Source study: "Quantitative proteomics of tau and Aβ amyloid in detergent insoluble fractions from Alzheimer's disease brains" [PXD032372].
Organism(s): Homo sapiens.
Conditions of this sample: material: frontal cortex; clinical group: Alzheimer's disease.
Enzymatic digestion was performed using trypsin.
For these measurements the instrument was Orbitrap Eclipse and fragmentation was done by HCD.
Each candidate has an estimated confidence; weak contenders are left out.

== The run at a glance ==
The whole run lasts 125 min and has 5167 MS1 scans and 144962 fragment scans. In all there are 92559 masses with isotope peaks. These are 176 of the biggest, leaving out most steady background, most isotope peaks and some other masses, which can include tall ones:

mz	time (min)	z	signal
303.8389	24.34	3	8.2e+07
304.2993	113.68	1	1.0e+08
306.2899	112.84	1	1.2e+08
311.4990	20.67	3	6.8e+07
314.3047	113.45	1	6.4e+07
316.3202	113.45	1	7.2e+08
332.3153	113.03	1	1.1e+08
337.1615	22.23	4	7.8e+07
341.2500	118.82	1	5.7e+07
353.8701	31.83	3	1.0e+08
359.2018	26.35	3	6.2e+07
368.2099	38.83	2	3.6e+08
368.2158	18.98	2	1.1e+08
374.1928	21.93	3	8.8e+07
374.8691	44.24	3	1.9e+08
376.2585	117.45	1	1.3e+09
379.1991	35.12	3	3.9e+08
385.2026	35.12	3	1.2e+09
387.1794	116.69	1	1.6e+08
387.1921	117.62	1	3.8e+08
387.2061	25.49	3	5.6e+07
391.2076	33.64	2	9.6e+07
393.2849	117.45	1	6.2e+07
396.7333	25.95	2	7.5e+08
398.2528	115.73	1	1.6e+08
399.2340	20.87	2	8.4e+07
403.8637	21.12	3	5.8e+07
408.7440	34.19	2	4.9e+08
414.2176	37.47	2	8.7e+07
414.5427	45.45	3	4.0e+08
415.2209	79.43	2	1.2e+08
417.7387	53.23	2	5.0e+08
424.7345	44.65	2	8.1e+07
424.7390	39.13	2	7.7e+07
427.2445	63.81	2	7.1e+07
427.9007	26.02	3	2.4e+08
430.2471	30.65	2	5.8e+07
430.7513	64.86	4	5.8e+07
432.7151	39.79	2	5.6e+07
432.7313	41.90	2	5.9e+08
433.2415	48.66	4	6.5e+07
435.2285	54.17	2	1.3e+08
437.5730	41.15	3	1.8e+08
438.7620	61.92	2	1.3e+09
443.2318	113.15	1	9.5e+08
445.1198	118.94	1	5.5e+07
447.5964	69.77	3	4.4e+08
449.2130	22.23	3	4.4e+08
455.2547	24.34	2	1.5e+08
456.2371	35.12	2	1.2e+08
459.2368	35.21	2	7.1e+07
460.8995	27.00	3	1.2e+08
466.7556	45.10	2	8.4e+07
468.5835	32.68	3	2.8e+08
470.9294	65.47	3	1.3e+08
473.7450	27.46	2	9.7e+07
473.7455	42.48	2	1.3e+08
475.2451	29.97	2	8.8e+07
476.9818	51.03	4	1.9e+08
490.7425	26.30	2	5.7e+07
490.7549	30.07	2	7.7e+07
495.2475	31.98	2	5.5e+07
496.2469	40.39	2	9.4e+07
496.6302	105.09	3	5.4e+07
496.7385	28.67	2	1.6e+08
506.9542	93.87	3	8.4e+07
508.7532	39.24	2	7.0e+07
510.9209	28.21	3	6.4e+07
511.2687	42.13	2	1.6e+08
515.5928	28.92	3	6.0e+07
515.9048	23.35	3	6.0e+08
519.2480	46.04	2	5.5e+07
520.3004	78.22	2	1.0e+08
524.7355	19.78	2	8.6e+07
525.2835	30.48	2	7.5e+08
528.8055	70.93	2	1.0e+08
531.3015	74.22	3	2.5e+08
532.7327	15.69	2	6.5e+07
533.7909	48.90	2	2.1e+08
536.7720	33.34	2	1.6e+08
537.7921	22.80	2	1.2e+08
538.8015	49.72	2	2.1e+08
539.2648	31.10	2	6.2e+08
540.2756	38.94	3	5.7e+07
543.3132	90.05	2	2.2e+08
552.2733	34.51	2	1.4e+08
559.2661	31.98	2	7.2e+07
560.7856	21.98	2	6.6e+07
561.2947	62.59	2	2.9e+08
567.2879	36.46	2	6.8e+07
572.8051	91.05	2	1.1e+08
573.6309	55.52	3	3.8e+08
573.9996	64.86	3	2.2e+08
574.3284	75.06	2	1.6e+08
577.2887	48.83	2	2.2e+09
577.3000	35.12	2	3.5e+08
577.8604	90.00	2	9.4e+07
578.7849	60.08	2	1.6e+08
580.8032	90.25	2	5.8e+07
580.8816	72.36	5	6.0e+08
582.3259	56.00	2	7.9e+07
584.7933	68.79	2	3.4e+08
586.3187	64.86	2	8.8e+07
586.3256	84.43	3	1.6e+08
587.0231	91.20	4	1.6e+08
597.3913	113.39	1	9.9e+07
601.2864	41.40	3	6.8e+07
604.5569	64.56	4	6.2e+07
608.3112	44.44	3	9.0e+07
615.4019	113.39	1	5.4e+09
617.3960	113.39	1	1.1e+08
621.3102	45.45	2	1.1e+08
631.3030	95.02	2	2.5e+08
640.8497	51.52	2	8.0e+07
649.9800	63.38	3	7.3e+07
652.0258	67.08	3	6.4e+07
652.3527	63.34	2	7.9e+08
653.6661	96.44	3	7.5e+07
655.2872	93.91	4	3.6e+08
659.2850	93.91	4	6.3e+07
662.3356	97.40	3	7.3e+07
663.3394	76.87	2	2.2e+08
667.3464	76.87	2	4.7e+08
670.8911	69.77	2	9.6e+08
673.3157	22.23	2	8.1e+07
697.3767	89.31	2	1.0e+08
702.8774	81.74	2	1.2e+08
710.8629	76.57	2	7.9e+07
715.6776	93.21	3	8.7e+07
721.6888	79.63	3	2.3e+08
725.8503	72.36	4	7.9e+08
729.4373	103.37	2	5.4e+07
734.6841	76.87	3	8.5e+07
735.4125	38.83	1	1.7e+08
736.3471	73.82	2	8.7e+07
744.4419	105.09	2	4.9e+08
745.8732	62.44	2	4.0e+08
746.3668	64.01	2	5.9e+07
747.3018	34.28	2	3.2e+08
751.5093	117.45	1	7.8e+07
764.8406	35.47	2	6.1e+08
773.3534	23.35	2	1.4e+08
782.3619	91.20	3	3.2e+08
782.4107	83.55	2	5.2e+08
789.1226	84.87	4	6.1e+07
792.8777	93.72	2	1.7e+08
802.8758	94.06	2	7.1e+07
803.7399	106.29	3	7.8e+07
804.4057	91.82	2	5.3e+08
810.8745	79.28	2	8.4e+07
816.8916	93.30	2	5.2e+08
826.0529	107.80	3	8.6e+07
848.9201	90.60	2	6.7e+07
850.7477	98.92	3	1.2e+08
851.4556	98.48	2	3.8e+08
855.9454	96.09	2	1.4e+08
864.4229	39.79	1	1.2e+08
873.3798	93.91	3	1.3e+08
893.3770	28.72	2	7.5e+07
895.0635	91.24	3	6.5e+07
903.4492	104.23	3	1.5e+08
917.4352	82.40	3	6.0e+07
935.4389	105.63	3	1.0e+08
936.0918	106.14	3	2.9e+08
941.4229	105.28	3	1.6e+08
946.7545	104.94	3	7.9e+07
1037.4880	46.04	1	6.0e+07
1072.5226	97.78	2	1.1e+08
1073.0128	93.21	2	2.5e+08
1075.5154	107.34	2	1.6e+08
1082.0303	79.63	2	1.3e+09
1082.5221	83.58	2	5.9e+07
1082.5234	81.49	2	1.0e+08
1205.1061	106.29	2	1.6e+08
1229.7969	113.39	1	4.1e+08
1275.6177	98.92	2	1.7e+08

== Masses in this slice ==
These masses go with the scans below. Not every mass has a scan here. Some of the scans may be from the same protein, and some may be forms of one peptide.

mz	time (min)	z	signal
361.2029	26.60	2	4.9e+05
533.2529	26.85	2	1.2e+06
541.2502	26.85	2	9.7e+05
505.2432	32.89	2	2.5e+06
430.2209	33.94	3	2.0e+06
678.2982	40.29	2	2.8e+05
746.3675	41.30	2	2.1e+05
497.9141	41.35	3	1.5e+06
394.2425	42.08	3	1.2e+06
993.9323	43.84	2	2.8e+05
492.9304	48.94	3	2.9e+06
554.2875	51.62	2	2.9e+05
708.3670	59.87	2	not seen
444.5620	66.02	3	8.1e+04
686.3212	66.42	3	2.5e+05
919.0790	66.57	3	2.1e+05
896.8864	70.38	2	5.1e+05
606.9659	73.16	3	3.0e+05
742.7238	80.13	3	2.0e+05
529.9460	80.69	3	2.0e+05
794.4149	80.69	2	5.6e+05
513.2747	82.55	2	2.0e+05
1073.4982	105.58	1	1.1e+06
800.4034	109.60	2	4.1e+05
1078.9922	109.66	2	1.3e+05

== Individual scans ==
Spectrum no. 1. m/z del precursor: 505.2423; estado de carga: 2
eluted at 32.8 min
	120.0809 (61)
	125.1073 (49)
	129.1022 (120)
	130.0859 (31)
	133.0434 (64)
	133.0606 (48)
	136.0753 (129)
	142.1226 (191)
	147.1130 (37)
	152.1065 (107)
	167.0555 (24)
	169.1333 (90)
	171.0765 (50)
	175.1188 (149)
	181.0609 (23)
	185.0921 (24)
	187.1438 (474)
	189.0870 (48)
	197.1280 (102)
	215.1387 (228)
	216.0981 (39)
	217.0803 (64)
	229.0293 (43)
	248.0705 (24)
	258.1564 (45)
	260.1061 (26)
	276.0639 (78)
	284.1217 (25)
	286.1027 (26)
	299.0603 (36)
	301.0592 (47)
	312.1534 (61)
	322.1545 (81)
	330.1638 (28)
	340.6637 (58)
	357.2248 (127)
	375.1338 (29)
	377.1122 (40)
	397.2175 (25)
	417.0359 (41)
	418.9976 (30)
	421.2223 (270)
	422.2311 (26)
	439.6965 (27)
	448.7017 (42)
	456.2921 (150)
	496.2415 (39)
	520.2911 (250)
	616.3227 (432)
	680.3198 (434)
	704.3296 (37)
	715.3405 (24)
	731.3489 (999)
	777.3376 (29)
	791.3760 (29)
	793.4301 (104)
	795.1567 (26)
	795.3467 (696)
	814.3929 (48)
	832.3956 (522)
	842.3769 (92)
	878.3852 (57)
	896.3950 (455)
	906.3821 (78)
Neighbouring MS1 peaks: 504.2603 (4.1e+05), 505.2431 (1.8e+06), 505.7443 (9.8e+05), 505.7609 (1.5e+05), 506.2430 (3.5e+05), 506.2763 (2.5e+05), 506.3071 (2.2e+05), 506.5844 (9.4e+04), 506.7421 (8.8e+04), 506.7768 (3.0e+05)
Marked peaks:
| m/z | ion |
|---|---|
| 175.1188 | y1 +R |
| 322.1545 | y2 +M[Oxidation] |
| 421.2223 | y3 +V |
| 520.2911 | y4 +V |
| 680.3198 | y5 +C[Carbamidomethyl] |
| 340.6637 | y5^2+ |
| 795.3467 | y6 +D |
| 896.3950 | y7 +T |
| 448.7017 | y7^2+ |
| 215.1387 | b2 +LT |
| 330.1638 | b3 +D |
| 258.1564 | y2-CH4SO |
| 357.2248 | y3-CH4SO |
| 456.2921 | y4-CH4SO |
| 616.3227 | y5-CH4SO |
| 731.3489 | y6-CH4SO |
| 777.3376 | y6-H2O |
| 832.3956 | y7-CH4SO |
| 878.3852 | y7-H2O |
| 439.6965 | y7-H2O^2+ |
| 197.1280 | b2-H2O |
| 312.1534 | b3-H2O |
| 187.1438 | a2 |
| 496.2415 | precursor-H2O^2+ |
| 189.0870 | int(TD-CO) |
| 217.0803 | int(TD) |
| 248.0705 | int(DC[Carbamidomethyl]-CO) |
| 260.1061 | int(C[Carbamidomethyl]V) |
| 276.0639 | int(DC[Carbamidomethyl]) |
| 375.1338 | int(DC[Carbamidomethyl]V) |
| 377.1122 | int(TDC[Carbamidomethyl]) |
| 133.0434 | immonium C(cam) |
Candidates:
  LTDC[Carbamidomethyl]VVM[Oxidation]R: confident, 99%
Source protein: Heterogeneous nuclear ribonucleoproteins A2/B1 (HNRNPA2B1, P22626) (or a close relative)

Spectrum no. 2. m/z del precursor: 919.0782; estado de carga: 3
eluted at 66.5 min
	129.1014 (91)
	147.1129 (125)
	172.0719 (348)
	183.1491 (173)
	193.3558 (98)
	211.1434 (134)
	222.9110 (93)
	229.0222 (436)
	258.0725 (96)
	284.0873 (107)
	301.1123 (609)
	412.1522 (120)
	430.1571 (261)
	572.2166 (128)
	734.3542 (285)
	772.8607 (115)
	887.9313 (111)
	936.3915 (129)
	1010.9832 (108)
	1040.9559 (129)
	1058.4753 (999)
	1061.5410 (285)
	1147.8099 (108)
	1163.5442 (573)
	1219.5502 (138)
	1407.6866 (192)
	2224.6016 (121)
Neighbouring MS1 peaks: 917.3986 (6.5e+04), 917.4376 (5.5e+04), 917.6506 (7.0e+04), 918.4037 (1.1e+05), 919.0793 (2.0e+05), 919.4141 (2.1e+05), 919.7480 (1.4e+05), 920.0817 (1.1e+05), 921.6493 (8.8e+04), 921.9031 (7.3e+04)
Marked peaks:
| m/z | ion |
|---|---|
| 147.1129 | y1 +K |
| 734.3542 | y6 |
| 1061.5410 | y9 +VEV |
| 1407.6866 | y12 +C[Carbamidomethyl]SV |
| 772.8607 | y13^2+ +H |
| 1058.4753 | y18^2+ |
| 1163.5442 | y20^2+ +PL |
| 172.0719 | b2 +NG |
| 301.1123 | b3 +E |
| 430.1571 | b4 +E |
| 129.1014 | y1-H2O |
| 1219.5502 | y21-NH3^2+ |
| 284.0873 | b3-NH3 |
| 412.1522 | b4-H2O |
| 936.3915 | b9-NH3 |
| 183.1491 | int(PL-CO) |
| 211.1434 | int(PL) |
| 572.2166 | int(PSEEE) |
Candidates:
  NGEEPLPSEEEHC[Carbamidomethyl]SVVEVTEEEVK: probable, 90%
Source protein: Calcium/calmodulin-dependent protein kinase kinase 1 (CAMKK1, Q8N5S9)

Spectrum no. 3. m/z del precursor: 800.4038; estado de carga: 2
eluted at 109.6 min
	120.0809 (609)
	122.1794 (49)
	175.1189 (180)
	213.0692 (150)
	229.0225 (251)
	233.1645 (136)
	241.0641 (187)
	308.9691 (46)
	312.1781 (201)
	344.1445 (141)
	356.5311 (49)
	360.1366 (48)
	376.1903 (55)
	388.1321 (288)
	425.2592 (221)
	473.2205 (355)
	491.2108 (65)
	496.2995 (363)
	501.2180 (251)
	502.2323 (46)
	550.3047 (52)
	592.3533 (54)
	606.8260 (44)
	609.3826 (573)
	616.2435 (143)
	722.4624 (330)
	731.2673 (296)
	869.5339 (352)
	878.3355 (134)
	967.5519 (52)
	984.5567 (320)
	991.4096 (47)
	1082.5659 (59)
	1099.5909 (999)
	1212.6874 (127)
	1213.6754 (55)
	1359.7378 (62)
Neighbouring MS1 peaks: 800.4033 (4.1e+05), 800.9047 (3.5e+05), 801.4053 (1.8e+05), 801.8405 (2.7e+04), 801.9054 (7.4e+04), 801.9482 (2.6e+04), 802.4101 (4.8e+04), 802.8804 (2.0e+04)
Marked peaks:
| m/z | ion |
|---|---|
| 175.1189 | y1 +R |
| 312.1781 | y2 +H |
| 425.2592 | y3 +L |
| 496.2995 | y4 +A |
| 609.3826 | y5 +L |
| 722.4624 | y6 +I |
| 869.5339 | y7 +F |
| 984.5567 | y8 +D |
| 1099.5909 | y9 +D |
| 550.3047 | y9^2+ |
| 1212.6874 | y10 +I |
| 1359.7378 | y11 +F |
| 241.0641 | b2 +C[Pyro-carbamidomethyl]P |
| 388.1321 | b3 +F |
| 501.2180 | b4 +I |
| 616.2435 | b5 +D |
| 731.2673 | b6 +D |
| 878.3355 | b7 +F |
| 991.4096 | b8 +I |
| 592.3533 | y5-NH3 |
| 1082.5659 | y9-NH3 |
| 213.0692 | a2 |
| 360.1366 | a3 |
| 473.2205 | a4 |
| 344.1445 | int(IDD) |
| 491.2108 | int(FIDD) |
| 120.0809 | immonium F |
Candidates:
  C[Pyro-carbamidomethyl]PFIDDFILALHR: likely, 75%
Source protein: Calcium/calmodulin-dependent protein kinase kinase 1 (CAMKK1, Q8N5S9), if the peptide is right

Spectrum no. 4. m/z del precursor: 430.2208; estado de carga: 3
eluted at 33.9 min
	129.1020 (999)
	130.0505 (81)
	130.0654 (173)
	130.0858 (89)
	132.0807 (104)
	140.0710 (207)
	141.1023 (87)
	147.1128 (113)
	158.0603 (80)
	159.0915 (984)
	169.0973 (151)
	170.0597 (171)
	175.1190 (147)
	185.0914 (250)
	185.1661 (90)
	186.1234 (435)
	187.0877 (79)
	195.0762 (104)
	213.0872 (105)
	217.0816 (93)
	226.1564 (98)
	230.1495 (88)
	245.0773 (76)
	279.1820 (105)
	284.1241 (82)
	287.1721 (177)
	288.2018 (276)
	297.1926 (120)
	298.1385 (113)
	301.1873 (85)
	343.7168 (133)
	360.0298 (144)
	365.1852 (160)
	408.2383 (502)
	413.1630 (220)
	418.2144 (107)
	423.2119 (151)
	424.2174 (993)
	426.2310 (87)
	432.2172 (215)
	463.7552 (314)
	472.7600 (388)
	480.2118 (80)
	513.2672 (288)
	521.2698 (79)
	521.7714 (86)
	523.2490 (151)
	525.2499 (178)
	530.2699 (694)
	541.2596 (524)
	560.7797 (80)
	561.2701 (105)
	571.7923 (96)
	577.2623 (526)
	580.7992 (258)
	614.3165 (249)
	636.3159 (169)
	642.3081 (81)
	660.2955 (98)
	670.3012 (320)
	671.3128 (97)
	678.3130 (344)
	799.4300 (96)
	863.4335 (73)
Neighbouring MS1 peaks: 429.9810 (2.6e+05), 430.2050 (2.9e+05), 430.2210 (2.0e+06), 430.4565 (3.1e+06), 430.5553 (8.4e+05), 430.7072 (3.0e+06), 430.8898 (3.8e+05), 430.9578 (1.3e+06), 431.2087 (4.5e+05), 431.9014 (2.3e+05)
Marked peaks:
| m/z | ion |
|---|---|
| 175.1190 | y1 +R |
| 288.2018 | y2 +L |
| 343.7168 | y5^2+ +RLE |
| 408.2383 | y6^2+ +E |
| 472.7600 | y7^2+ +E |
| 530.2699 | y8^2+ +D |
| 580.7992 | y9^2+ +T |
| 463.7552 | y7-H2O^2+ |
| 521.2698 | y8-H2O^2+ |
| 571.7923 | y9-H2O^2+ |
| 213.0872 | b2-NH3 |
| 424.2174 | precursor-H2O^3+ |
| 521.7714 | y8-H2O^2+ isotope |
Candidates:
  QTDEERLELR: confident, 98%
Source protein: Phosphatase and actin regulator 1 (PHACTR1, Q9C0D0)
Likely also present: KPAEDEWGKTPDAM[Oxidation]K/4 at m/z 430.46, with y1 147.1128, b3 297.1926, y3 365.1852, b4 426.2310, y4 480.2118, b5 541.2596, y5 577.2623, b6 670.3012, y6 678.3130

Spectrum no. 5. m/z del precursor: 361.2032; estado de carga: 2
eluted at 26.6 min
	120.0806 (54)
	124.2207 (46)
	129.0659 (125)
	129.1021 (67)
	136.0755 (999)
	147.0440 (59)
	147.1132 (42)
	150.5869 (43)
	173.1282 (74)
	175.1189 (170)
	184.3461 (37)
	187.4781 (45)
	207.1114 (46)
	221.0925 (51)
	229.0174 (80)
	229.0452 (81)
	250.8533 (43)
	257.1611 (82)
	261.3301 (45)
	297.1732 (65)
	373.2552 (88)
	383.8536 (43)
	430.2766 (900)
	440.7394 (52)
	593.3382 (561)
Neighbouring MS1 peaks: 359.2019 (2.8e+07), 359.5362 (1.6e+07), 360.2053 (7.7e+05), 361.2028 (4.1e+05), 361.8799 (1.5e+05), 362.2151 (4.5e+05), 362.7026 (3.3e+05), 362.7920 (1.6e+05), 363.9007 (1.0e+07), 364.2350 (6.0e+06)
Marked peaks:
| m/z | ion |
|---|---|
| 175.1189 | y1 +R |
| 373.2552 | y3 +VV |
| 430.2766 | y4 +G |
| 593.3382 | y5 +Y |
| 297.1732 | y5^2+ |
| 129.0659 | b2 +GA |
| 257.1611 | y2-NH3 |
| 221.0925 | int(YG) |
| 136.0755 | immonium Y |
Candidates:
  GAYGVVR: probable, 95%
Source protein: Calcium/calmodulin-dependent protein kinase kinase 1 (CAMKK1, Q8N5S9)

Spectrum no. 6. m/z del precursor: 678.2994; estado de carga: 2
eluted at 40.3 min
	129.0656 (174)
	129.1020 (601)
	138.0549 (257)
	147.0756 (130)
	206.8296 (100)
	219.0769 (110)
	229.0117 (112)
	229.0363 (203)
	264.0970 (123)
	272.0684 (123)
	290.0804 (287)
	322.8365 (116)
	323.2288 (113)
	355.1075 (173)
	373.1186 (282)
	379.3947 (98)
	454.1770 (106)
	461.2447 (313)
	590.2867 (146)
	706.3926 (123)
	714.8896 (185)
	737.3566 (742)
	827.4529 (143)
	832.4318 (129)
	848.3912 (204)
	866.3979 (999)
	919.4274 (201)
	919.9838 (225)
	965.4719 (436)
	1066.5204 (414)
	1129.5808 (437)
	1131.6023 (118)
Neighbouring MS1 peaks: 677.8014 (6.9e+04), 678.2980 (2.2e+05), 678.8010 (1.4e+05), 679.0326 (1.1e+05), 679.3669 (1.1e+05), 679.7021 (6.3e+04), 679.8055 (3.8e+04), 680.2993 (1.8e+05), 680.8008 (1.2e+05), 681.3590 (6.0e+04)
Marked peaks:
| m/z | ion |
|---|---|
| 461.2447 | y4 |
| 590.2867 | y5 +E |
| 737.3566 | y6 +F |
| 866.3979 | y7 +E |
| 965.4719 | y8 +V |
| 1066.5204 | y9 +T |
| 290.0804 | b2 +EC[Carbamidomethyl] |
| 848.3912 | y7-H2O |
| 272.0684 | b2-H2O |
| 373.1186 | b3-H2O |
Candidates:
  EC[Carbamidomethyl]TVEFEGQTR: confident, 99%
Source protein: Vacuolar protein sorting-associated protein 8 homolog (VPS8, Q8N3P4)

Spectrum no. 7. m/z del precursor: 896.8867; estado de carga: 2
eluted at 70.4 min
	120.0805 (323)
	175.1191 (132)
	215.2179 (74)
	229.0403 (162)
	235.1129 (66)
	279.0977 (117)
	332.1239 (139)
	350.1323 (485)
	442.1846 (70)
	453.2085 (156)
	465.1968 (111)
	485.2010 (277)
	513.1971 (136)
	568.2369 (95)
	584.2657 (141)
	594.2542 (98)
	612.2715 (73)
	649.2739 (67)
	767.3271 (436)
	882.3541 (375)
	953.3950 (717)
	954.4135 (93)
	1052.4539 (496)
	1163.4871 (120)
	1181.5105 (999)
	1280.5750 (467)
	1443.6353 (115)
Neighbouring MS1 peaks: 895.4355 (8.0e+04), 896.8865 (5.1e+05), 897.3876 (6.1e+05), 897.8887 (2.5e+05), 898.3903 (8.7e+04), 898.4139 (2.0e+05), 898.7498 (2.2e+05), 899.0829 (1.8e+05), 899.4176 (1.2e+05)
Marked peaks:
| m/z | ion |
|---|---|
| 175.1191 | y1 +R |
| 453.2085 | y3 +YD |
| 568.2369 | y4 +D |
| 767.3271 | y6 +AQ |
| 882.3541 | y7 +D |
| 953.3950 | y8 +A |
| 1052.4539 | y9 +V |
| 1181.5105 | y10 +E |
| 1280.5750 | y11 +V |
| 1443.6353 | y12 +Y |
| 350.1323 | b3 +FSD |
| 513.1971 | b4 +Y |
| 612.2715 | b5 +V |
| 1163.4871 | y10-H2O |
| 332.1239 | b3-H2O |
| 594.2542 | b5-H2O |
| 485.2010 | a4 |
| 279.0977 | int(DY) |
| 465.1968 | int(SDYV) |
| 120.0805 | immonium F |
Candidates:
  FSDYVEVADAQDYDR: confident, 99%
Source protein: Phosphatase and actin regulator 1 (PHACTR1, Q9C0D0)

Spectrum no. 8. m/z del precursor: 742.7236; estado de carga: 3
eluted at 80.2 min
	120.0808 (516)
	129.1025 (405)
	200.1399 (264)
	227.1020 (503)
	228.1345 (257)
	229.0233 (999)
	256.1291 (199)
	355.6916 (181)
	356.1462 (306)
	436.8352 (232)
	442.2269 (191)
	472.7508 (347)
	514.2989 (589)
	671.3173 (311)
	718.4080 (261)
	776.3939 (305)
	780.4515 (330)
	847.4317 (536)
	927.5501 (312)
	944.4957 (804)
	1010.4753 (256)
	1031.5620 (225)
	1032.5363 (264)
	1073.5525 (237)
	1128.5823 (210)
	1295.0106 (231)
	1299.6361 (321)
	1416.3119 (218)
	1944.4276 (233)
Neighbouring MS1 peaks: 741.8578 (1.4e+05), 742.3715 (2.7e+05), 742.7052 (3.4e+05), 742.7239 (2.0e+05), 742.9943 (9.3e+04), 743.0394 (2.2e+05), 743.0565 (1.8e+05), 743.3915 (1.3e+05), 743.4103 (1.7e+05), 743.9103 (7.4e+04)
Marked peaks:
| m/z | ion |
|---|---|
| 718.4080 | y6 |
| 847.4317 | y7 +E |
| 944.4957 | y8 +P |
| 472.7508 | y8^2+ |
| 1073.5525 | y9 +E |
| 1299.6361 | y11 +PE |
| 780.4515 | b7 |
| 129.1025 | y1-H2O |
| 356.1462 | int(PEE) |
| 120.0808 | immonium F |
Candidates:
  IKNEPVVFPEEPEISEELK: probable, 90%
Source protein: Calcium/calmodulin-dependent protein kinase kinase 1 (CAMKK1, Q8N5S9)
Likely also present: TVEHGFPNQPSALAFDPELR/3 at m/z 742.37, with y4 514.2989, b6 671.3173, y6 776.3939, b9 1010.4753

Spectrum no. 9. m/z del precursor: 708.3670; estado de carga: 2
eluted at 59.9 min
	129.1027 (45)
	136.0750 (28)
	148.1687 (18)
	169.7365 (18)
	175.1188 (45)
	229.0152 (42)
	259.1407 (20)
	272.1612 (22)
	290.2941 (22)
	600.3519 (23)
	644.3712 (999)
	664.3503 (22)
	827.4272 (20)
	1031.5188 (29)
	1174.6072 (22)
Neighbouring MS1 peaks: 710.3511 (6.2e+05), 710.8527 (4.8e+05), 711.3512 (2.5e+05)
Marked peaks:
| m/z | ion |
|---|---|
| 175.1188 | y1 +R |
| 644.3712 | y5 |
| 1031.5188 | y8 +EEE |
Candidates:
  KQQEEEAERLR: probable, 85%
Source protein: Unconventional myosin-VI (MYO6, Q9UM54)

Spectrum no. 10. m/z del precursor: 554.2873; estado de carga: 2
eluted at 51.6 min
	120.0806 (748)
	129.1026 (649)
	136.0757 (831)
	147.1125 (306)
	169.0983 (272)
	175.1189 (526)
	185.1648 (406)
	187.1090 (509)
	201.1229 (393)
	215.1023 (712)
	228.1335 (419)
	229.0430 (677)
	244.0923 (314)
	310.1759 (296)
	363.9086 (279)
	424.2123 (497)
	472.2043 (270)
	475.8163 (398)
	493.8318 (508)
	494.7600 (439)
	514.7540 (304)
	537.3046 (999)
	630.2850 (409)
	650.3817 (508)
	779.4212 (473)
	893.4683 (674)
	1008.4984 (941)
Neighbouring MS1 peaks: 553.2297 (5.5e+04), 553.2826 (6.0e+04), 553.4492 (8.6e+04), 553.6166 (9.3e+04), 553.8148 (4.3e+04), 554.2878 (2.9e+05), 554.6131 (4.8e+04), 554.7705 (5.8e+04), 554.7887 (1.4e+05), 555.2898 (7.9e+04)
Marked peaks:
| m/z | ion |
|---|---|
| 147.1125 | y1 +K |
| 310.1759 | y2 +Y |
| 424.2123 | y3 +N |
| 537.3046 | y4 +L |
| 650.3817 | y5 +I |
| 779.4212 | y6 +E |
| 893.4683 | y7 +N |
| 1008.4984 | y8 +D |
| 215.1023 | b2 +VD |
| 129.1026 | y1-H2O |
| 187.1090 | a2 |
| 228.1335 | int(LN) |
| 244.0923 | int(NE) |
| 472.2043 | int(DNEI) |
| 136.0757 | immonium Y |
Candidates:
  VDNEILNYK: confident, 99%
Source protein: Actin-binding LIM protein 3 (ABLIM3, O94929)

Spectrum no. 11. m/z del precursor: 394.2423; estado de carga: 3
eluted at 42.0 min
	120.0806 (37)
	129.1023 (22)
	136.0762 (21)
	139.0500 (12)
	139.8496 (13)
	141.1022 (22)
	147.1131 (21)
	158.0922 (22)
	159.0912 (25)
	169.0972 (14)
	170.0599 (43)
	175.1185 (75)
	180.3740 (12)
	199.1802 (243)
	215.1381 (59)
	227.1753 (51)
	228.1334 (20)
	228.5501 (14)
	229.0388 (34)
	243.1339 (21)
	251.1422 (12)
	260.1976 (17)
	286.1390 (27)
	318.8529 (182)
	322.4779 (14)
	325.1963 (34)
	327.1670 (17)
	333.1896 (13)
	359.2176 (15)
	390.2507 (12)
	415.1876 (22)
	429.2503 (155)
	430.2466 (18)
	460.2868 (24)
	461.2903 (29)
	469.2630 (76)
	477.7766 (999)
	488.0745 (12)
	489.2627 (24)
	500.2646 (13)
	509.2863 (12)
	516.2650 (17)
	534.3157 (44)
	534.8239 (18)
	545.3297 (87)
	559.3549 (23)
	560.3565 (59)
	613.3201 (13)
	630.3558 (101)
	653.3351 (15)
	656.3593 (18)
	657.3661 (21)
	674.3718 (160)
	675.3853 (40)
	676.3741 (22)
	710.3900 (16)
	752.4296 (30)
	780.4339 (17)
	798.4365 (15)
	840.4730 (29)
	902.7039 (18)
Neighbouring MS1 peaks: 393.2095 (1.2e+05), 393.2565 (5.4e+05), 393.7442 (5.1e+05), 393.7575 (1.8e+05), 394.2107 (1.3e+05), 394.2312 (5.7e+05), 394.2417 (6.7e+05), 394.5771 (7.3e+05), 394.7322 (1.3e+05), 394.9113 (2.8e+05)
Marked peaks:
| m/z | ion |
|---|---|
| 175.1185 | y1 +R |
| 333.1896 | y3 +SA |
| 630.3558 | y6 +PSL |
| 429.2503 | y8^2+ +AR |
| 477.7766 | y9^2+ +P |
| 318.8529 | y9^3+ |
| 534.3157 | y10^2+ +L |
| 227.1753 | b2 +LL |
| 158.0922 | y1-NH3 |
| 840.4730 | y8-NH3 |
| 469.2630 | y9-NH3^2+ |
| 199.1802 | a2 |
| 141.1022 | int(PA-CO) |
| 169.0972 | int(PA) |
| 325.1963 | int(PAR) |
Candidates:
  LLPARPSLSAR: confident, 98%
Source protein: Calcium/calmodulin-dependent protein kinase kinase 1 (CAMKK1, Q8N5S9)

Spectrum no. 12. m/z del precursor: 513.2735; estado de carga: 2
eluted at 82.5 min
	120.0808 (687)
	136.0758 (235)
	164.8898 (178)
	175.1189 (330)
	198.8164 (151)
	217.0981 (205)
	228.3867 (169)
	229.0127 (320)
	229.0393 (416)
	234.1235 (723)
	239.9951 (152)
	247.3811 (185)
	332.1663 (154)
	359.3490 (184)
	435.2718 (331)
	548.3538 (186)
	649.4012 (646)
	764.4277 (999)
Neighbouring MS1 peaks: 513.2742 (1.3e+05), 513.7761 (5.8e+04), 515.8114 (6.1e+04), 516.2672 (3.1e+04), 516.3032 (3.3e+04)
Marked peaks:
| m/z | ion |
|---|---|
| 175.1189 | y1 +R |
| 435.2718 | y3 +FL |
| 548.3538 | y4 +I |
| 649.4012 | y5 +T |
| 764.4277 | y6 +D |
| 234.1235 | a2 |
| 120.0808 | immonium F |
Candidates:
  NFDTIFLR: confident, 99%
Source protein: AFG1-like ATPase (AFG1L, Q8WV93)

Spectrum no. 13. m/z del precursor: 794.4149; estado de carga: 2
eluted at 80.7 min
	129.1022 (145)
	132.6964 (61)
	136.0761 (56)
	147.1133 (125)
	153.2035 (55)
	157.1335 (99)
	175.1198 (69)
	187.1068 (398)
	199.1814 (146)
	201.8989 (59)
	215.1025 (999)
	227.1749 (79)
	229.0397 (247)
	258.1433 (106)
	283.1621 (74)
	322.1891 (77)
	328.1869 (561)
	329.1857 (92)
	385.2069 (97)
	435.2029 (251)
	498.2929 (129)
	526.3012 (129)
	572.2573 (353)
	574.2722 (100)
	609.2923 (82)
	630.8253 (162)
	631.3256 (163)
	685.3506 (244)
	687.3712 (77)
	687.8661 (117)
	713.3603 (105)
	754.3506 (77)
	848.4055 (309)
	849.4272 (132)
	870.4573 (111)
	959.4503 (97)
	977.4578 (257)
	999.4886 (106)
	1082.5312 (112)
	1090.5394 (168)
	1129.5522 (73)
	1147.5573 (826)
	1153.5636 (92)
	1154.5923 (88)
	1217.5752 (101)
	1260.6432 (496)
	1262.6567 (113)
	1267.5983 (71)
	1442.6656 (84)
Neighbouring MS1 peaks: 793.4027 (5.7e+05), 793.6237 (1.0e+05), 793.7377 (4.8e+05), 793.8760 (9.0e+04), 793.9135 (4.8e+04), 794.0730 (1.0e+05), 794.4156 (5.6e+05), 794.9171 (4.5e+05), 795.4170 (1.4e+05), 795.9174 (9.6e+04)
Marked peaks:
| m/z | ion |
|---|---|
| 147.1133 | y1 +K |
| 435.2029 | y3 +C[Carbamidomethyl]Q |
| 572.2573 | y4 +H |
| 685.3506 | y5 +L |
| 848.4055 | y6 +Y |
| 977.4578 | y7 +E |
| 1090.5394 | y8 +L |
| 1147.5573 | y9 +G |
| 1260.6432 | y10 +L |
| 630.8253 | y10^2+ |
| 687.3712 | y11^2+ +I |
| 215.1025 | b2 +DV |
| 328.1869 | b3 +I |
| 498.2929 | b5 +LG |
| 129.1022 | y1-H2O |
| 258.1433 | y2-NH3 |
| 959.4503 | y7-H2O |
| 1129.5522 | y9-H2O |
| 187.1068 | a2 |
| 199.1814 | int(IL-CO) |
| 227.1749 | int(IL) |
| 136.0761 | immonium Y |
| 631.3256 | y10^2+ isotope |
Candidates:
  DVILGLEYLHC[Carbamidomethyl]QK: confident, 99%
Source protein: Calcium/calmodulin-dependent protein kinase kinase 1 (CAMKK1, Q8N5S9)

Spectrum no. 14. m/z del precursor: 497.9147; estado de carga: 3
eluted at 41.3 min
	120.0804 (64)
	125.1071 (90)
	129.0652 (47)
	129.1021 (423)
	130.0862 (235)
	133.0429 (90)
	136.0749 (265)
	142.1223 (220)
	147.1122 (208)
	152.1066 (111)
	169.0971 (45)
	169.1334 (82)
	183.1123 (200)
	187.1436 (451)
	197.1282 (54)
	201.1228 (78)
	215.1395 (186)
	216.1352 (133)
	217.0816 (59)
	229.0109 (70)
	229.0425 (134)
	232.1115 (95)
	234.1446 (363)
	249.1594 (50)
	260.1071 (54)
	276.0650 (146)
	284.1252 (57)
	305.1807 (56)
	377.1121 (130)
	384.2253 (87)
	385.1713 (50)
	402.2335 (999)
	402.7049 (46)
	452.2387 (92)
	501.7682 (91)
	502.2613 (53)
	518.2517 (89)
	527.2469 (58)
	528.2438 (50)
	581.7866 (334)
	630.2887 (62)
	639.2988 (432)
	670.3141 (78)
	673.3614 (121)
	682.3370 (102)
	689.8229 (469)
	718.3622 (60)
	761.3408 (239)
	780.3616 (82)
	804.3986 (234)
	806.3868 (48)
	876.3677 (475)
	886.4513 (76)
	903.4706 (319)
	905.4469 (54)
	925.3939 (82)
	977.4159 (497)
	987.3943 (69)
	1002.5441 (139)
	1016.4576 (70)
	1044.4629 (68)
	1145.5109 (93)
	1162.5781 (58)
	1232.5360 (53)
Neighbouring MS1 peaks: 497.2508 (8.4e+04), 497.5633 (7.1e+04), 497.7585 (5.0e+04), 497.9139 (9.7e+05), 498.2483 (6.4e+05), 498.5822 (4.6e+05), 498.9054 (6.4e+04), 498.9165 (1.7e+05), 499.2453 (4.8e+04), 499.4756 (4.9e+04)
Against scan 1, this peptide measures about 482.25 Da heavier. Recurring here: scan 1's b2. Moved by the same mass, divided by the ion's charge: that scan's y2 to 804.3986 (y7 here), y3 to 903.4706 (y8 here), y4 to 1002.5441 (y9 here), y5 to 1162.5781 (y10 here), y5^2+ to 581.7866 (y10^2+ here).
Marked peaks:
| m/z | ion |
|---|---|
| 147.1122 | y1 +K |
| 234.1446 | y2 +S |
| 305.1807 | y3 +A |
| 402.2335 | y4 +P |
| 673.3614 | y6 +RD |
| 804.3986 | y7 +M |
| 402.7049 | y7^2+ |
| 903.4706 | y8 +V |
| 452.2387 | y8^2+ |
| 1002.5441 | y9 +V |
| 501.7682 | y9^2+ |
| 1162.5781 | y10 +C[Carbamidomethyl] |
| 581.7866 | y10^2+ |
| 639.2988 | y11^2+ +D |
| 689.8229 | y12^2+ +T |
| 215.1395 | b2 +LT |
| 129.1021 | y1-H2O |
| 130.0862 | y1-NH3 |
| 216.1352 | y2-H2O |
| 384.2253 | y4-H2O |
| 886.4513 | y8-NH3 |
| 630.2887 | y11-H2O^2+ |
| 197.1282 | b2-H2O |
| 670.3141 | b6-H2O |
| 187.1436 | a2 |
| 169.0971 | int(PA) |
| 217.0816 | int(TD) |
| 232.1115 | int(C[Carbamidomethyl]V-CO) |
| 260.1071 | int(C[Carbamidomethyl]V) |
| 276.0650 | int(DC[Carbamidomethyl]) |
| 284.1252 | int(DPA) |
| 377.1121 | int(TDC[Carbamidomethyl]) |
| 133.0429 | immonium C(cam) |
Candidates:
  LTDC[Carbamidomethyl]VVMRDPASK: confident, 99%
Source protein: Heterogeneous nuclear ribonucleoproteins A2/B1 (HNRNPA2B1, P22626)

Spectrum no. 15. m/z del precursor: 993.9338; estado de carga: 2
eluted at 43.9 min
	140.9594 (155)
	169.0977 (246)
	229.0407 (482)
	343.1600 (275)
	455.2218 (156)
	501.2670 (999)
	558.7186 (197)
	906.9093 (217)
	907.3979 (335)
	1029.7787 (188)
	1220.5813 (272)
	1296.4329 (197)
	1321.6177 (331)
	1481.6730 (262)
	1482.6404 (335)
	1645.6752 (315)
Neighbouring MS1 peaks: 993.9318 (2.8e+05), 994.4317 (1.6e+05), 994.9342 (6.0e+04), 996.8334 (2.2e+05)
Marked peaks:
| m/z | ion |
|---|---|
| 501.2670 | y4 |
| 1220.5813 | y11 |
| 1321.6177 | y12 +T |
| 906.9093 | y16^2+ |
| 343.1600 | b4 |
| 169.0977 | int(PA) |
Candidates:
  SSPAYC[Carbamidomethyl]TSSSDITEPEQK: probable, 90%
Source protein: Ras/Rap GTPase-activating protein SynGAP (SYNGAP1, Q96PV0)

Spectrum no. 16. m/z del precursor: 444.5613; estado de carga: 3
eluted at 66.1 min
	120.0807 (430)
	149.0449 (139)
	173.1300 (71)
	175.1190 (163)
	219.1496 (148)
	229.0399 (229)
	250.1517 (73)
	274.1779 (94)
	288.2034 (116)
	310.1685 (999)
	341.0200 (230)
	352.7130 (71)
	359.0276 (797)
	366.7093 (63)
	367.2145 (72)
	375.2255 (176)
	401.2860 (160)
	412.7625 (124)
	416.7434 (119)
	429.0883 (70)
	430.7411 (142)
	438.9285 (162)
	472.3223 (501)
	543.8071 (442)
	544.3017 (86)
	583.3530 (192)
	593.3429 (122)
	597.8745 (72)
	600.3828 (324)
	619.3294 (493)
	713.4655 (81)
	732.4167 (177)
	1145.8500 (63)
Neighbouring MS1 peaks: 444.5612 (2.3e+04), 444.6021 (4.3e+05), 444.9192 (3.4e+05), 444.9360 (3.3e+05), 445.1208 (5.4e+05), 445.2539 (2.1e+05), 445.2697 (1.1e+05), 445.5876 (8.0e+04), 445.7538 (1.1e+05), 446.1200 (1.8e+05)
Marked peaks:
| m/z | ion |
|---|---|
| 175.1190 | y1 +R |
| 619.3294 | y5 |
| 310.1685 | y5^2+ |
| 732.4167 | y6 +L |
| 366.7093 | y6^2+ |
Candidates:
  [Gln->pyro-Glu]-QLLM[Oxidation]DLDVVMR: probable, 85%
Source protein: Dual specificity mitogen-activated protein kinase kinase 4 (MAP2K4, P45985)

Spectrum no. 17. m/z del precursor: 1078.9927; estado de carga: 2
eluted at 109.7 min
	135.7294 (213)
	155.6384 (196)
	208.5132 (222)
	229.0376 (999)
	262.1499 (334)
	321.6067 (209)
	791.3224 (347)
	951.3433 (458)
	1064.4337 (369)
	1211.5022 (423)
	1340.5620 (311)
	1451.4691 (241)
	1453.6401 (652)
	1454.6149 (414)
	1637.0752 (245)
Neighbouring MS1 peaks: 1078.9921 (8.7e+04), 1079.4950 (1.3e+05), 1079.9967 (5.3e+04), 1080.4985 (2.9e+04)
Marked peaks:
| m/z | ion |
|---|---|
| 262.1499 | y2 +SR |
| 791.3224 | y7 |
| 951.3433 | y8 +C[Carbamidomethyl] |
| 1064.4337 | y9 +L |
| 1211.5022 | y10 +F |
| 1340.5620 | y11 +E |
| 1453.6401 | y12 +L |
Candidates:
  TLFDQVLEFLC[Carbamidomethyl]SPDDDSR: probable, 90%
Source protein: Vacuolar protein sorting-associated protein 8 homolog (VPS8, Q8N3P4)

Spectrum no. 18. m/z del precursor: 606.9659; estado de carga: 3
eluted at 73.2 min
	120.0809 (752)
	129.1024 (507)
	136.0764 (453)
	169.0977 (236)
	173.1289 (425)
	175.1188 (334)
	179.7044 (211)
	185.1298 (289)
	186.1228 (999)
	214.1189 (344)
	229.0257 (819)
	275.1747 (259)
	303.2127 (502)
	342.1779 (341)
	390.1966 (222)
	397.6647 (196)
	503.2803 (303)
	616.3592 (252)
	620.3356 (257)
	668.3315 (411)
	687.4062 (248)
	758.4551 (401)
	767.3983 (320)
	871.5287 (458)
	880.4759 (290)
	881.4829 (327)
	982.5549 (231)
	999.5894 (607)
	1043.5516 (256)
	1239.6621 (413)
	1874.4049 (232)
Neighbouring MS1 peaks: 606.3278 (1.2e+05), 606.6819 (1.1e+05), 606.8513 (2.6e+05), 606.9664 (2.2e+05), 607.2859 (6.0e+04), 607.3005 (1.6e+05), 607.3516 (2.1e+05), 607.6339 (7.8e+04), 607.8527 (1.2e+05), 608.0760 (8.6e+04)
Marked peaks:
| m/z | ion |
|---|---|
| 175.1188 | y1 +R |
| 303.2127 | y2 +K |
| 668.3315 | y5 +YSD |
| 767.3983 | y6 +V |
| 880.4759 | y7 +L |
| 1043.5516 | y8 +Y |
| 1239.6621 | y10 +PV |
| 620.3356 | y10^2+ |
| 120.0809 | immonium F |
| 136.0764 | immonium Y |
| 881.4829 | y7 isotope |
Candidates:
  SQGC[Carbamidomethyl]FPVYLVYSDKR: confident, 99%
Source protein: Nischarin (NISCH, Q9Y2I1)

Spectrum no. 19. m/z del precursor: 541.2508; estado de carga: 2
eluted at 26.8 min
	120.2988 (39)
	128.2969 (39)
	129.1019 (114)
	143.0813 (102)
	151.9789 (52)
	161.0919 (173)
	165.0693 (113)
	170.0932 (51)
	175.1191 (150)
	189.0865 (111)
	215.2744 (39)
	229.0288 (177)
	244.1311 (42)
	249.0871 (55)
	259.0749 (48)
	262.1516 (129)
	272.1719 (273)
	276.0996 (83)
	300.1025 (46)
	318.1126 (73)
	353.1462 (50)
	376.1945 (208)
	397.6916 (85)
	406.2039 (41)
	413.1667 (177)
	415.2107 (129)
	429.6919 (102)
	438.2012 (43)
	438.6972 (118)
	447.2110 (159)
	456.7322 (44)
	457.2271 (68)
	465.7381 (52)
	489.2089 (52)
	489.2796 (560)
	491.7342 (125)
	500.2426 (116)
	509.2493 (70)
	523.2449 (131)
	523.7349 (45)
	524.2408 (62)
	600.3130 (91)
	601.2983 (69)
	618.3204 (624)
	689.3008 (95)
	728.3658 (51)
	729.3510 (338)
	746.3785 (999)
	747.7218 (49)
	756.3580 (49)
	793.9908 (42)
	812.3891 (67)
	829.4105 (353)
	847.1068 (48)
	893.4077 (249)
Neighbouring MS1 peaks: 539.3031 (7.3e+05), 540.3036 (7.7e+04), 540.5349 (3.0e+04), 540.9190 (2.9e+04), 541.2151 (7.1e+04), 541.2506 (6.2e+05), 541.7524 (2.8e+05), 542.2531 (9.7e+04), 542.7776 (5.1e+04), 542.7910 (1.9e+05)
Marked peaks:
| m/z | ion |
|---|---|
| 175.1191 | y1 +R |
| 262.1516 | y2 +S |
| 376.1945 | y3 +N |
| 489.2796 | y4 +L |
| 618.3204 | y5 +E |
| 746.3785 | y6 +Q |
| 893.4077 | y7 +M[Oxidation] |
| 447.2110 | y7^2+ |
| 189.0865 | b2 +ST |
| 600.3130 | y5-H2O |
| 601.2983 | y5-NH3 |
| 728.3658 | y6-H2O |
| 729.3510 | y6-NH3 |
| 829.4105 | y7-CH4SO |
| 415.2107 | y7-CH4SO^2+ |
| 438.2012 | y7-H2O^2+ |
| 438.6972 | y7-NH3^2+ |
| 318.1126 | b3-H2O |
| 161.0919 | a2 |
| 509.2493 | precursor-CH4SO^2+ |
| 276.0996 | int(M[Oxidation]Q) |
Candidates:
  STM[Oxidation]QELNSR: confident, 99%
Source protein: Keratin, type I cytoskeletal 9 (KRT9, P35527) (or a close relative), a common contaminant

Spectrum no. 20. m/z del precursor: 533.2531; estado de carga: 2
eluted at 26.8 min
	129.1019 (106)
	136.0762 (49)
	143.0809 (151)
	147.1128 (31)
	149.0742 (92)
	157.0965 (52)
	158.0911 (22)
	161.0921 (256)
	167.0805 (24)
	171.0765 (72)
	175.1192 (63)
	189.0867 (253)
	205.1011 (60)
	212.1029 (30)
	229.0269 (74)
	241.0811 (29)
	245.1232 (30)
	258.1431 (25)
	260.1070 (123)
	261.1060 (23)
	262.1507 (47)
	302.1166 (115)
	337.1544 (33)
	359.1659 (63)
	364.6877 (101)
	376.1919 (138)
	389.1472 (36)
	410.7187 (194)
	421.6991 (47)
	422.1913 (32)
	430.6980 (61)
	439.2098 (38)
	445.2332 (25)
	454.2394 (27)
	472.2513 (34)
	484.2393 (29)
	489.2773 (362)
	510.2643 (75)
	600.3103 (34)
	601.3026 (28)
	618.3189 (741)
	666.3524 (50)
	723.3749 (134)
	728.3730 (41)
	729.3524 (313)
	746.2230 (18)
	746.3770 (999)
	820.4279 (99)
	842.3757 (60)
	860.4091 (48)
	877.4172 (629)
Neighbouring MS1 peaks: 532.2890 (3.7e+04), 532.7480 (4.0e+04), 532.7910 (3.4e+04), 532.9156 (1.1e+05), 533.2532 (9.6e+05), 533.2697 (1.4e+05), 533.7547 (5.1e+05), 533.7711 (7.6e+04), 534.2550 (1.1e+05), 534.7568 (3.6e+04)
Against scan 19, the neutral mass is about 16.00 Da lighter. Recurring here: that scan's b2, y1, y2, y3, y4, y5 and y6. Shifted by that mass, divided by the ion's charge: scan 19's y7 to 877.4172, y7^2+ to 439.2098.
Marked peaks:
| m/z | ion |
|---|---|
| 175.1192 | y1 +R |
| 262.1507 | y2 +S |
| 376.1919 | y3 +N |
| 489.2773 | y4 +L |
| 618.3189 | y5 +E |
| 746.3770 | y6 +Q |
| 877.4172 | y7 +M |
| 439.2098 | y7^2+ |
| 189.0867 | b2 +ST |
| 158.0911 | y1-NH3 |
| 245.1232 | y2-NH3 |
| 359.1659 | y3-NH3 |
| 472.2513 | y4-NH3 |
| 600.3103 | y5-H2O |
| 728.3730 | y6-H2O |
| 729.3524 | y6-NH3 |
| 364.6877 | y6-H2O^2+ |
| 430.6980 | y7-NH3^2+ |
| 171.0765 | b2-H2O |
| 302.1166 | b3-H2O |
| 161.0921 | a2 |
| 260.1070 | int(MQ) |
| 389.1472 | int(MQE) |
Candidates:
  STMQELNSR: confident, 99%
Source protein: Keratin, type I cytoskeletal 9 (KRT9, P35527) (or a close relative), a common contaminant

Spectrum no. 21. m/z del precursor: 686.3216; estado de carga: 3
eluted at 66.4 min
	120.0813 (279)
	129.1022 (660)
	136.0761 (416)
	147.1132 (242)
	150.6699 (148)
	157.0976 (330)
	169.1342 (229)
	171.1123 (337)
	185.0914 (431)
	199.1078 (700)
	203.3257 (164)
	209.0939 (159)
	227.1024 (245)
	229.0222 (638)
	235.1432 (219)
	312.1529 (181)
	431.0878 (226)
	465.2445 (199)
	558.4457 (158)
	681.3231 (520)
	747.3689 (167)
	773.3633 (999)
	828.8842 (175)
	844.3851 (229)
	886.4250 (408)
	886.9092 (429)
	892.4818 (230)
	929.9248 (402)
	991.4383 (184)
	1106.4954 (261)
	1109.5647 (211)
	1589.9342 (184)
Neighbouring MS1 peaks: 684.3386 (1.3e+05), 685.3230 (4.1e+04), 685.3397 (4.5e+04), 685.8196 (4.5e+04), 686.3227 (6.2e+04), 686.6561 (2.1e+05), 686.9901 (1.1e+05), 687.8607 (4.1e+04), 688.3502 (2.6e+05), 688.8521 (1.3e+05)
Marked peaks:
| m/z | ion |
|---|---|
| 147.1132 | y1 +K |
| 465.2445 | y4 +FGN |
| 681.3231 | y6 +SE |
| 844.3851 | y7 +Y |
| 991.4383 | y8 +F |
| 1106.4954 | y9 +D |
| 773.3633 | y13^2+ |
| 886.4250 | y15^2+ +PE |
| 929.9248 | y16^2+ +S |
| 199.1078 | b2 +TP |
| 129.1022 | y1-H2O |
| 828.8842 | y14-H2O^2+ |
| 171.1123 | a2 |
| 157.0976 | int(PS-CO) |
| 185.0914 | int(PS) |
| 209.0939 | int(PE-H2O) |
| 227.1024 | int(PE) |
| 120.0813 | immonium F |
| 136.0761 | immonium Y |
Candidates:
  TPSPEPVDKDFYSEFGNK: confident, 99%
Source protein: Nischarin (NISCH, Q9Y2I1)

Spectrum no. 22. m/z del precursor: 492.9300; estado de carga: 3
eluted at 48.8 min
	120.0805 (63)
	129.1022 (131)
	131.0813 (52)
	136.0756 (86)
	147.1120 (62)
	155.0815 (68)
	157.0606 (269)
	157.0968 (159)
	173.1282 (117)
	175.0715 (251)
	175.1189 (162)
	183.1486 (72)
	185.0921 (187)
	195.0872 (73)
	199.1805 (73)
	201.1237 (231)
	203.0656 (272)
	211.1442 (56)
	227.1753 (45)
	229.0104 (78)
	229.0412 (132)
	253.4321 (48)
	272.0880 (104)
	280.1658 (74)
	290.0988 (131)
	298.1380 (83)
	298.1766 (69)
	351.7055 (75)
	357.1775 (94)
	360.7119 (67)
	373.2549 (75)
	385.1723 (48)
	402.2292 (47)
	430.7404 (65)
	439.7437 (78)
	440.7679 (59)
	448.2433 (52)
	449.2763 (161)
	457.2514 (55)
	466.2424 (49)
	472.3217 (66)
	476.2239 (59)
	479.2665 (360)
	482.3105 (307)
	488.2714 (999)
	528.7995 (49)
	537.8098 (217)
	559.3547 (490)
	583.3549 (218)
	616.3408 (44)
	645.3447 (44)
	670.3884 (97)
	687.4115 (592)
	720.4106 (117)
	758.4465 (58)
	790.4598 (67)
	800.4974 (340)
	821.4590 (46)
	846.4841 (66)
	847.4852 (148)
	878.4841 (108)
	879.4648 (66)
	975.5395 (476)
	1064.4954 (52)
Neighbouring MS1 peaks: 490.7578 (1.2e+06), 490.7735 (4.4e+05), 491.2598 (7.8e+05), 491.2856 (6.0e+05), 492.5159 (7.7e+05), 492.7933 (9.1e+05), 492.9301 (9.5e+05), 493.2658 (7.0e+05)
Marked peaks:
| m/z | ion |
|---|---|
| 175.1189 | y1 +R |
| 482.3105 | y4 +PPI |
| 583.3549 | y5 +T |
| 720.4106 | y6 +H |
| 360.7119 | y6^2+ |
| 821.4590 | y7 +T |
| 878.4841 | y8 +G |
| 439.7437 | y8^2+ |
| 975.5395 | y9 +P |
| 488.2714 | y9^2+ |
| 537.8098 | y10^2+ +V |
| 203.0656 | b2 +SD |
| 290.0988 | b3 +S |
| 351.7055 | y6-H2O^2+ |
| 402.2292 | y7-H2O^2+ |
| 430.7404 | y8-H2O^2+ |
| 479.2665 | y9-H2O^2+ |
| 528.7995 | y10-H2O^2+ |
| 272.0880 | b3-H2O |
| 385.1723 | b4-H2O |
| 175.0715 | a2 |
| 155.0815 | int(PG) |
| 173.1282 | int(SL-CO) |
| 183.1486 | int(PI-CO) |
| 201.1237 | int(SL) |
| 211.1442 | int(PI) |
Candidates:
  SDSLVPGTHTPPIR: confident, 99%
Source protein: Phosphatase and actin regulator 1 (PHACTR1, Q9C0D0)

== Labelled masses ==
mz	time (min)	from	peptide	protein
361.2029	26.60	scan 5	GAYGVVR	CAMKK1
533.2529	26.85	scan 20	STMQELNSR	KRT9 (or a close relative), a contaminant
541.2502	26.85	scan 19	STM[Oxidation]QELNSR	KRT9 (or a close relative), a contaminant
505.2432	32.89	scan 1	LTDC[Carbamidomethyl]VVM[Oxidation]R	HNRNPA2B1 (or a close relative)
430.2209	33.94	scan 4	QTDEERLELR	PHACTR1
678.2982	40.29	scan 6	EC[Carbamidomethyl]TVEFEGQTR	VPS8
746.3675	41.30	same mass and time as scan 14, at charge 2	LTDC[Carbamidomethyl]VVMRDPASK	HNRNPA2B1
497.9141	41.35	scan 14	LTDC[Carbamidomethyl]VVMRDPASK	HNRNPA2B1
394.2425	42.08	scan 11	LLPARPSLSAR	CAMKK1
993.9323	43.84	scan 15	SSPAYC[Carbamidomethyl]TSSSDITEPEQK	SYNGAP1
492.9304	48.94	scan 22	SDSLVPGTHTPPIR	PHACTR1
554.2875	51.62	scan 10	VDNEILNYK	ABLIM3
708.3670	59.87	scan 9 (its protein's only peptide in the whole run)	KQQEEEAERLR	MYO6 (rests on one peptide)
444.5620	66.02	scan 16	[Gln->pyro-Glu]-QLLM[Oxidation]DLDVVMR	MAP2K4
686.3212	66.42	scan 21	TPSPEPVDKDFYSEFGNK	NISCH
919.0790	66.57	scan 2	NGEEPLPSEEEHC[Carbamidomethyl]SVVEVTEEEVK	CAMKK1
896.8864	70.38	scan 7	FSDYVEVADAQDYDR	PHACTR1
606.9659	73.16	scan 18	SQGC[Carbamidomethyl]FPVYLVYSDKR	NISCH
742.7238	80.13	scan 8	IKNEPVVFPEEPEISEELK	CAMKK1
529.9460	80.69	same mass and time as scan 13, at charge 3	DVILGLEYLHC[Carbamidomethyl]QK	CAMKK1
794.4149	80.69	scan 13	DVILGLEYLHC[Carbamidomethyl]QK	CAMKK1
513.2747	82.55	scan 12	NFDTIFLR	AFG1L
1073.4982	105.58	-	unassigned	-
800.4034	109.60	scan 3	C[Pyro-carbamidomethyl]PFIDDFILALHR (uncertain)	CAMKK1, if the peptide is right
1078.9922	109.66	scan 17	TLFDQVLEFLC[Carbamidomethyl]SPDDDSR	VPS8

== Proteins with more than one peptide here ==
- Scans 1 and 14: 2 peptides of Heterogeneous nuclear ribonucleoproteins A2/B1 (HNRNPA2B1, P22626). These scans cover residues 47-59 of its 353 residues. 1 of the peptides could also come from a close relative.
- Scans 2, 5, 8, 11 and 13: 5 peptides of Calcium/calmodulin-dependent protein kinase kinase 1 (CAMKK1, Q8N5S9). These scans cover residues 61-71, 137-143, 258-270, 365-383 and 412-435 of its 505 residues. Scan 3 may belong here too.
- Scans 4, 7 and 22: 3 peptides of Phosphatase and actin regulator 1 (PHACTR1, Q9C0D0). These scans cover residues 95-108, 446-455 and 522-536 of its 580 residues.
- Scans 6 and 17: 2 peptides of Vacuolar protein sorting-associated protein 8 homolog (VPS8, Q8N3P4). These scans cover residues 854-871 and 1293-1303 of its 1428 residues.
- Scans 18 and 21: 2 peptides of Nischarin (NISCH, Q9Y2I1). These scans cover residues 852-866 and 1282-1299 of its 1504 residues.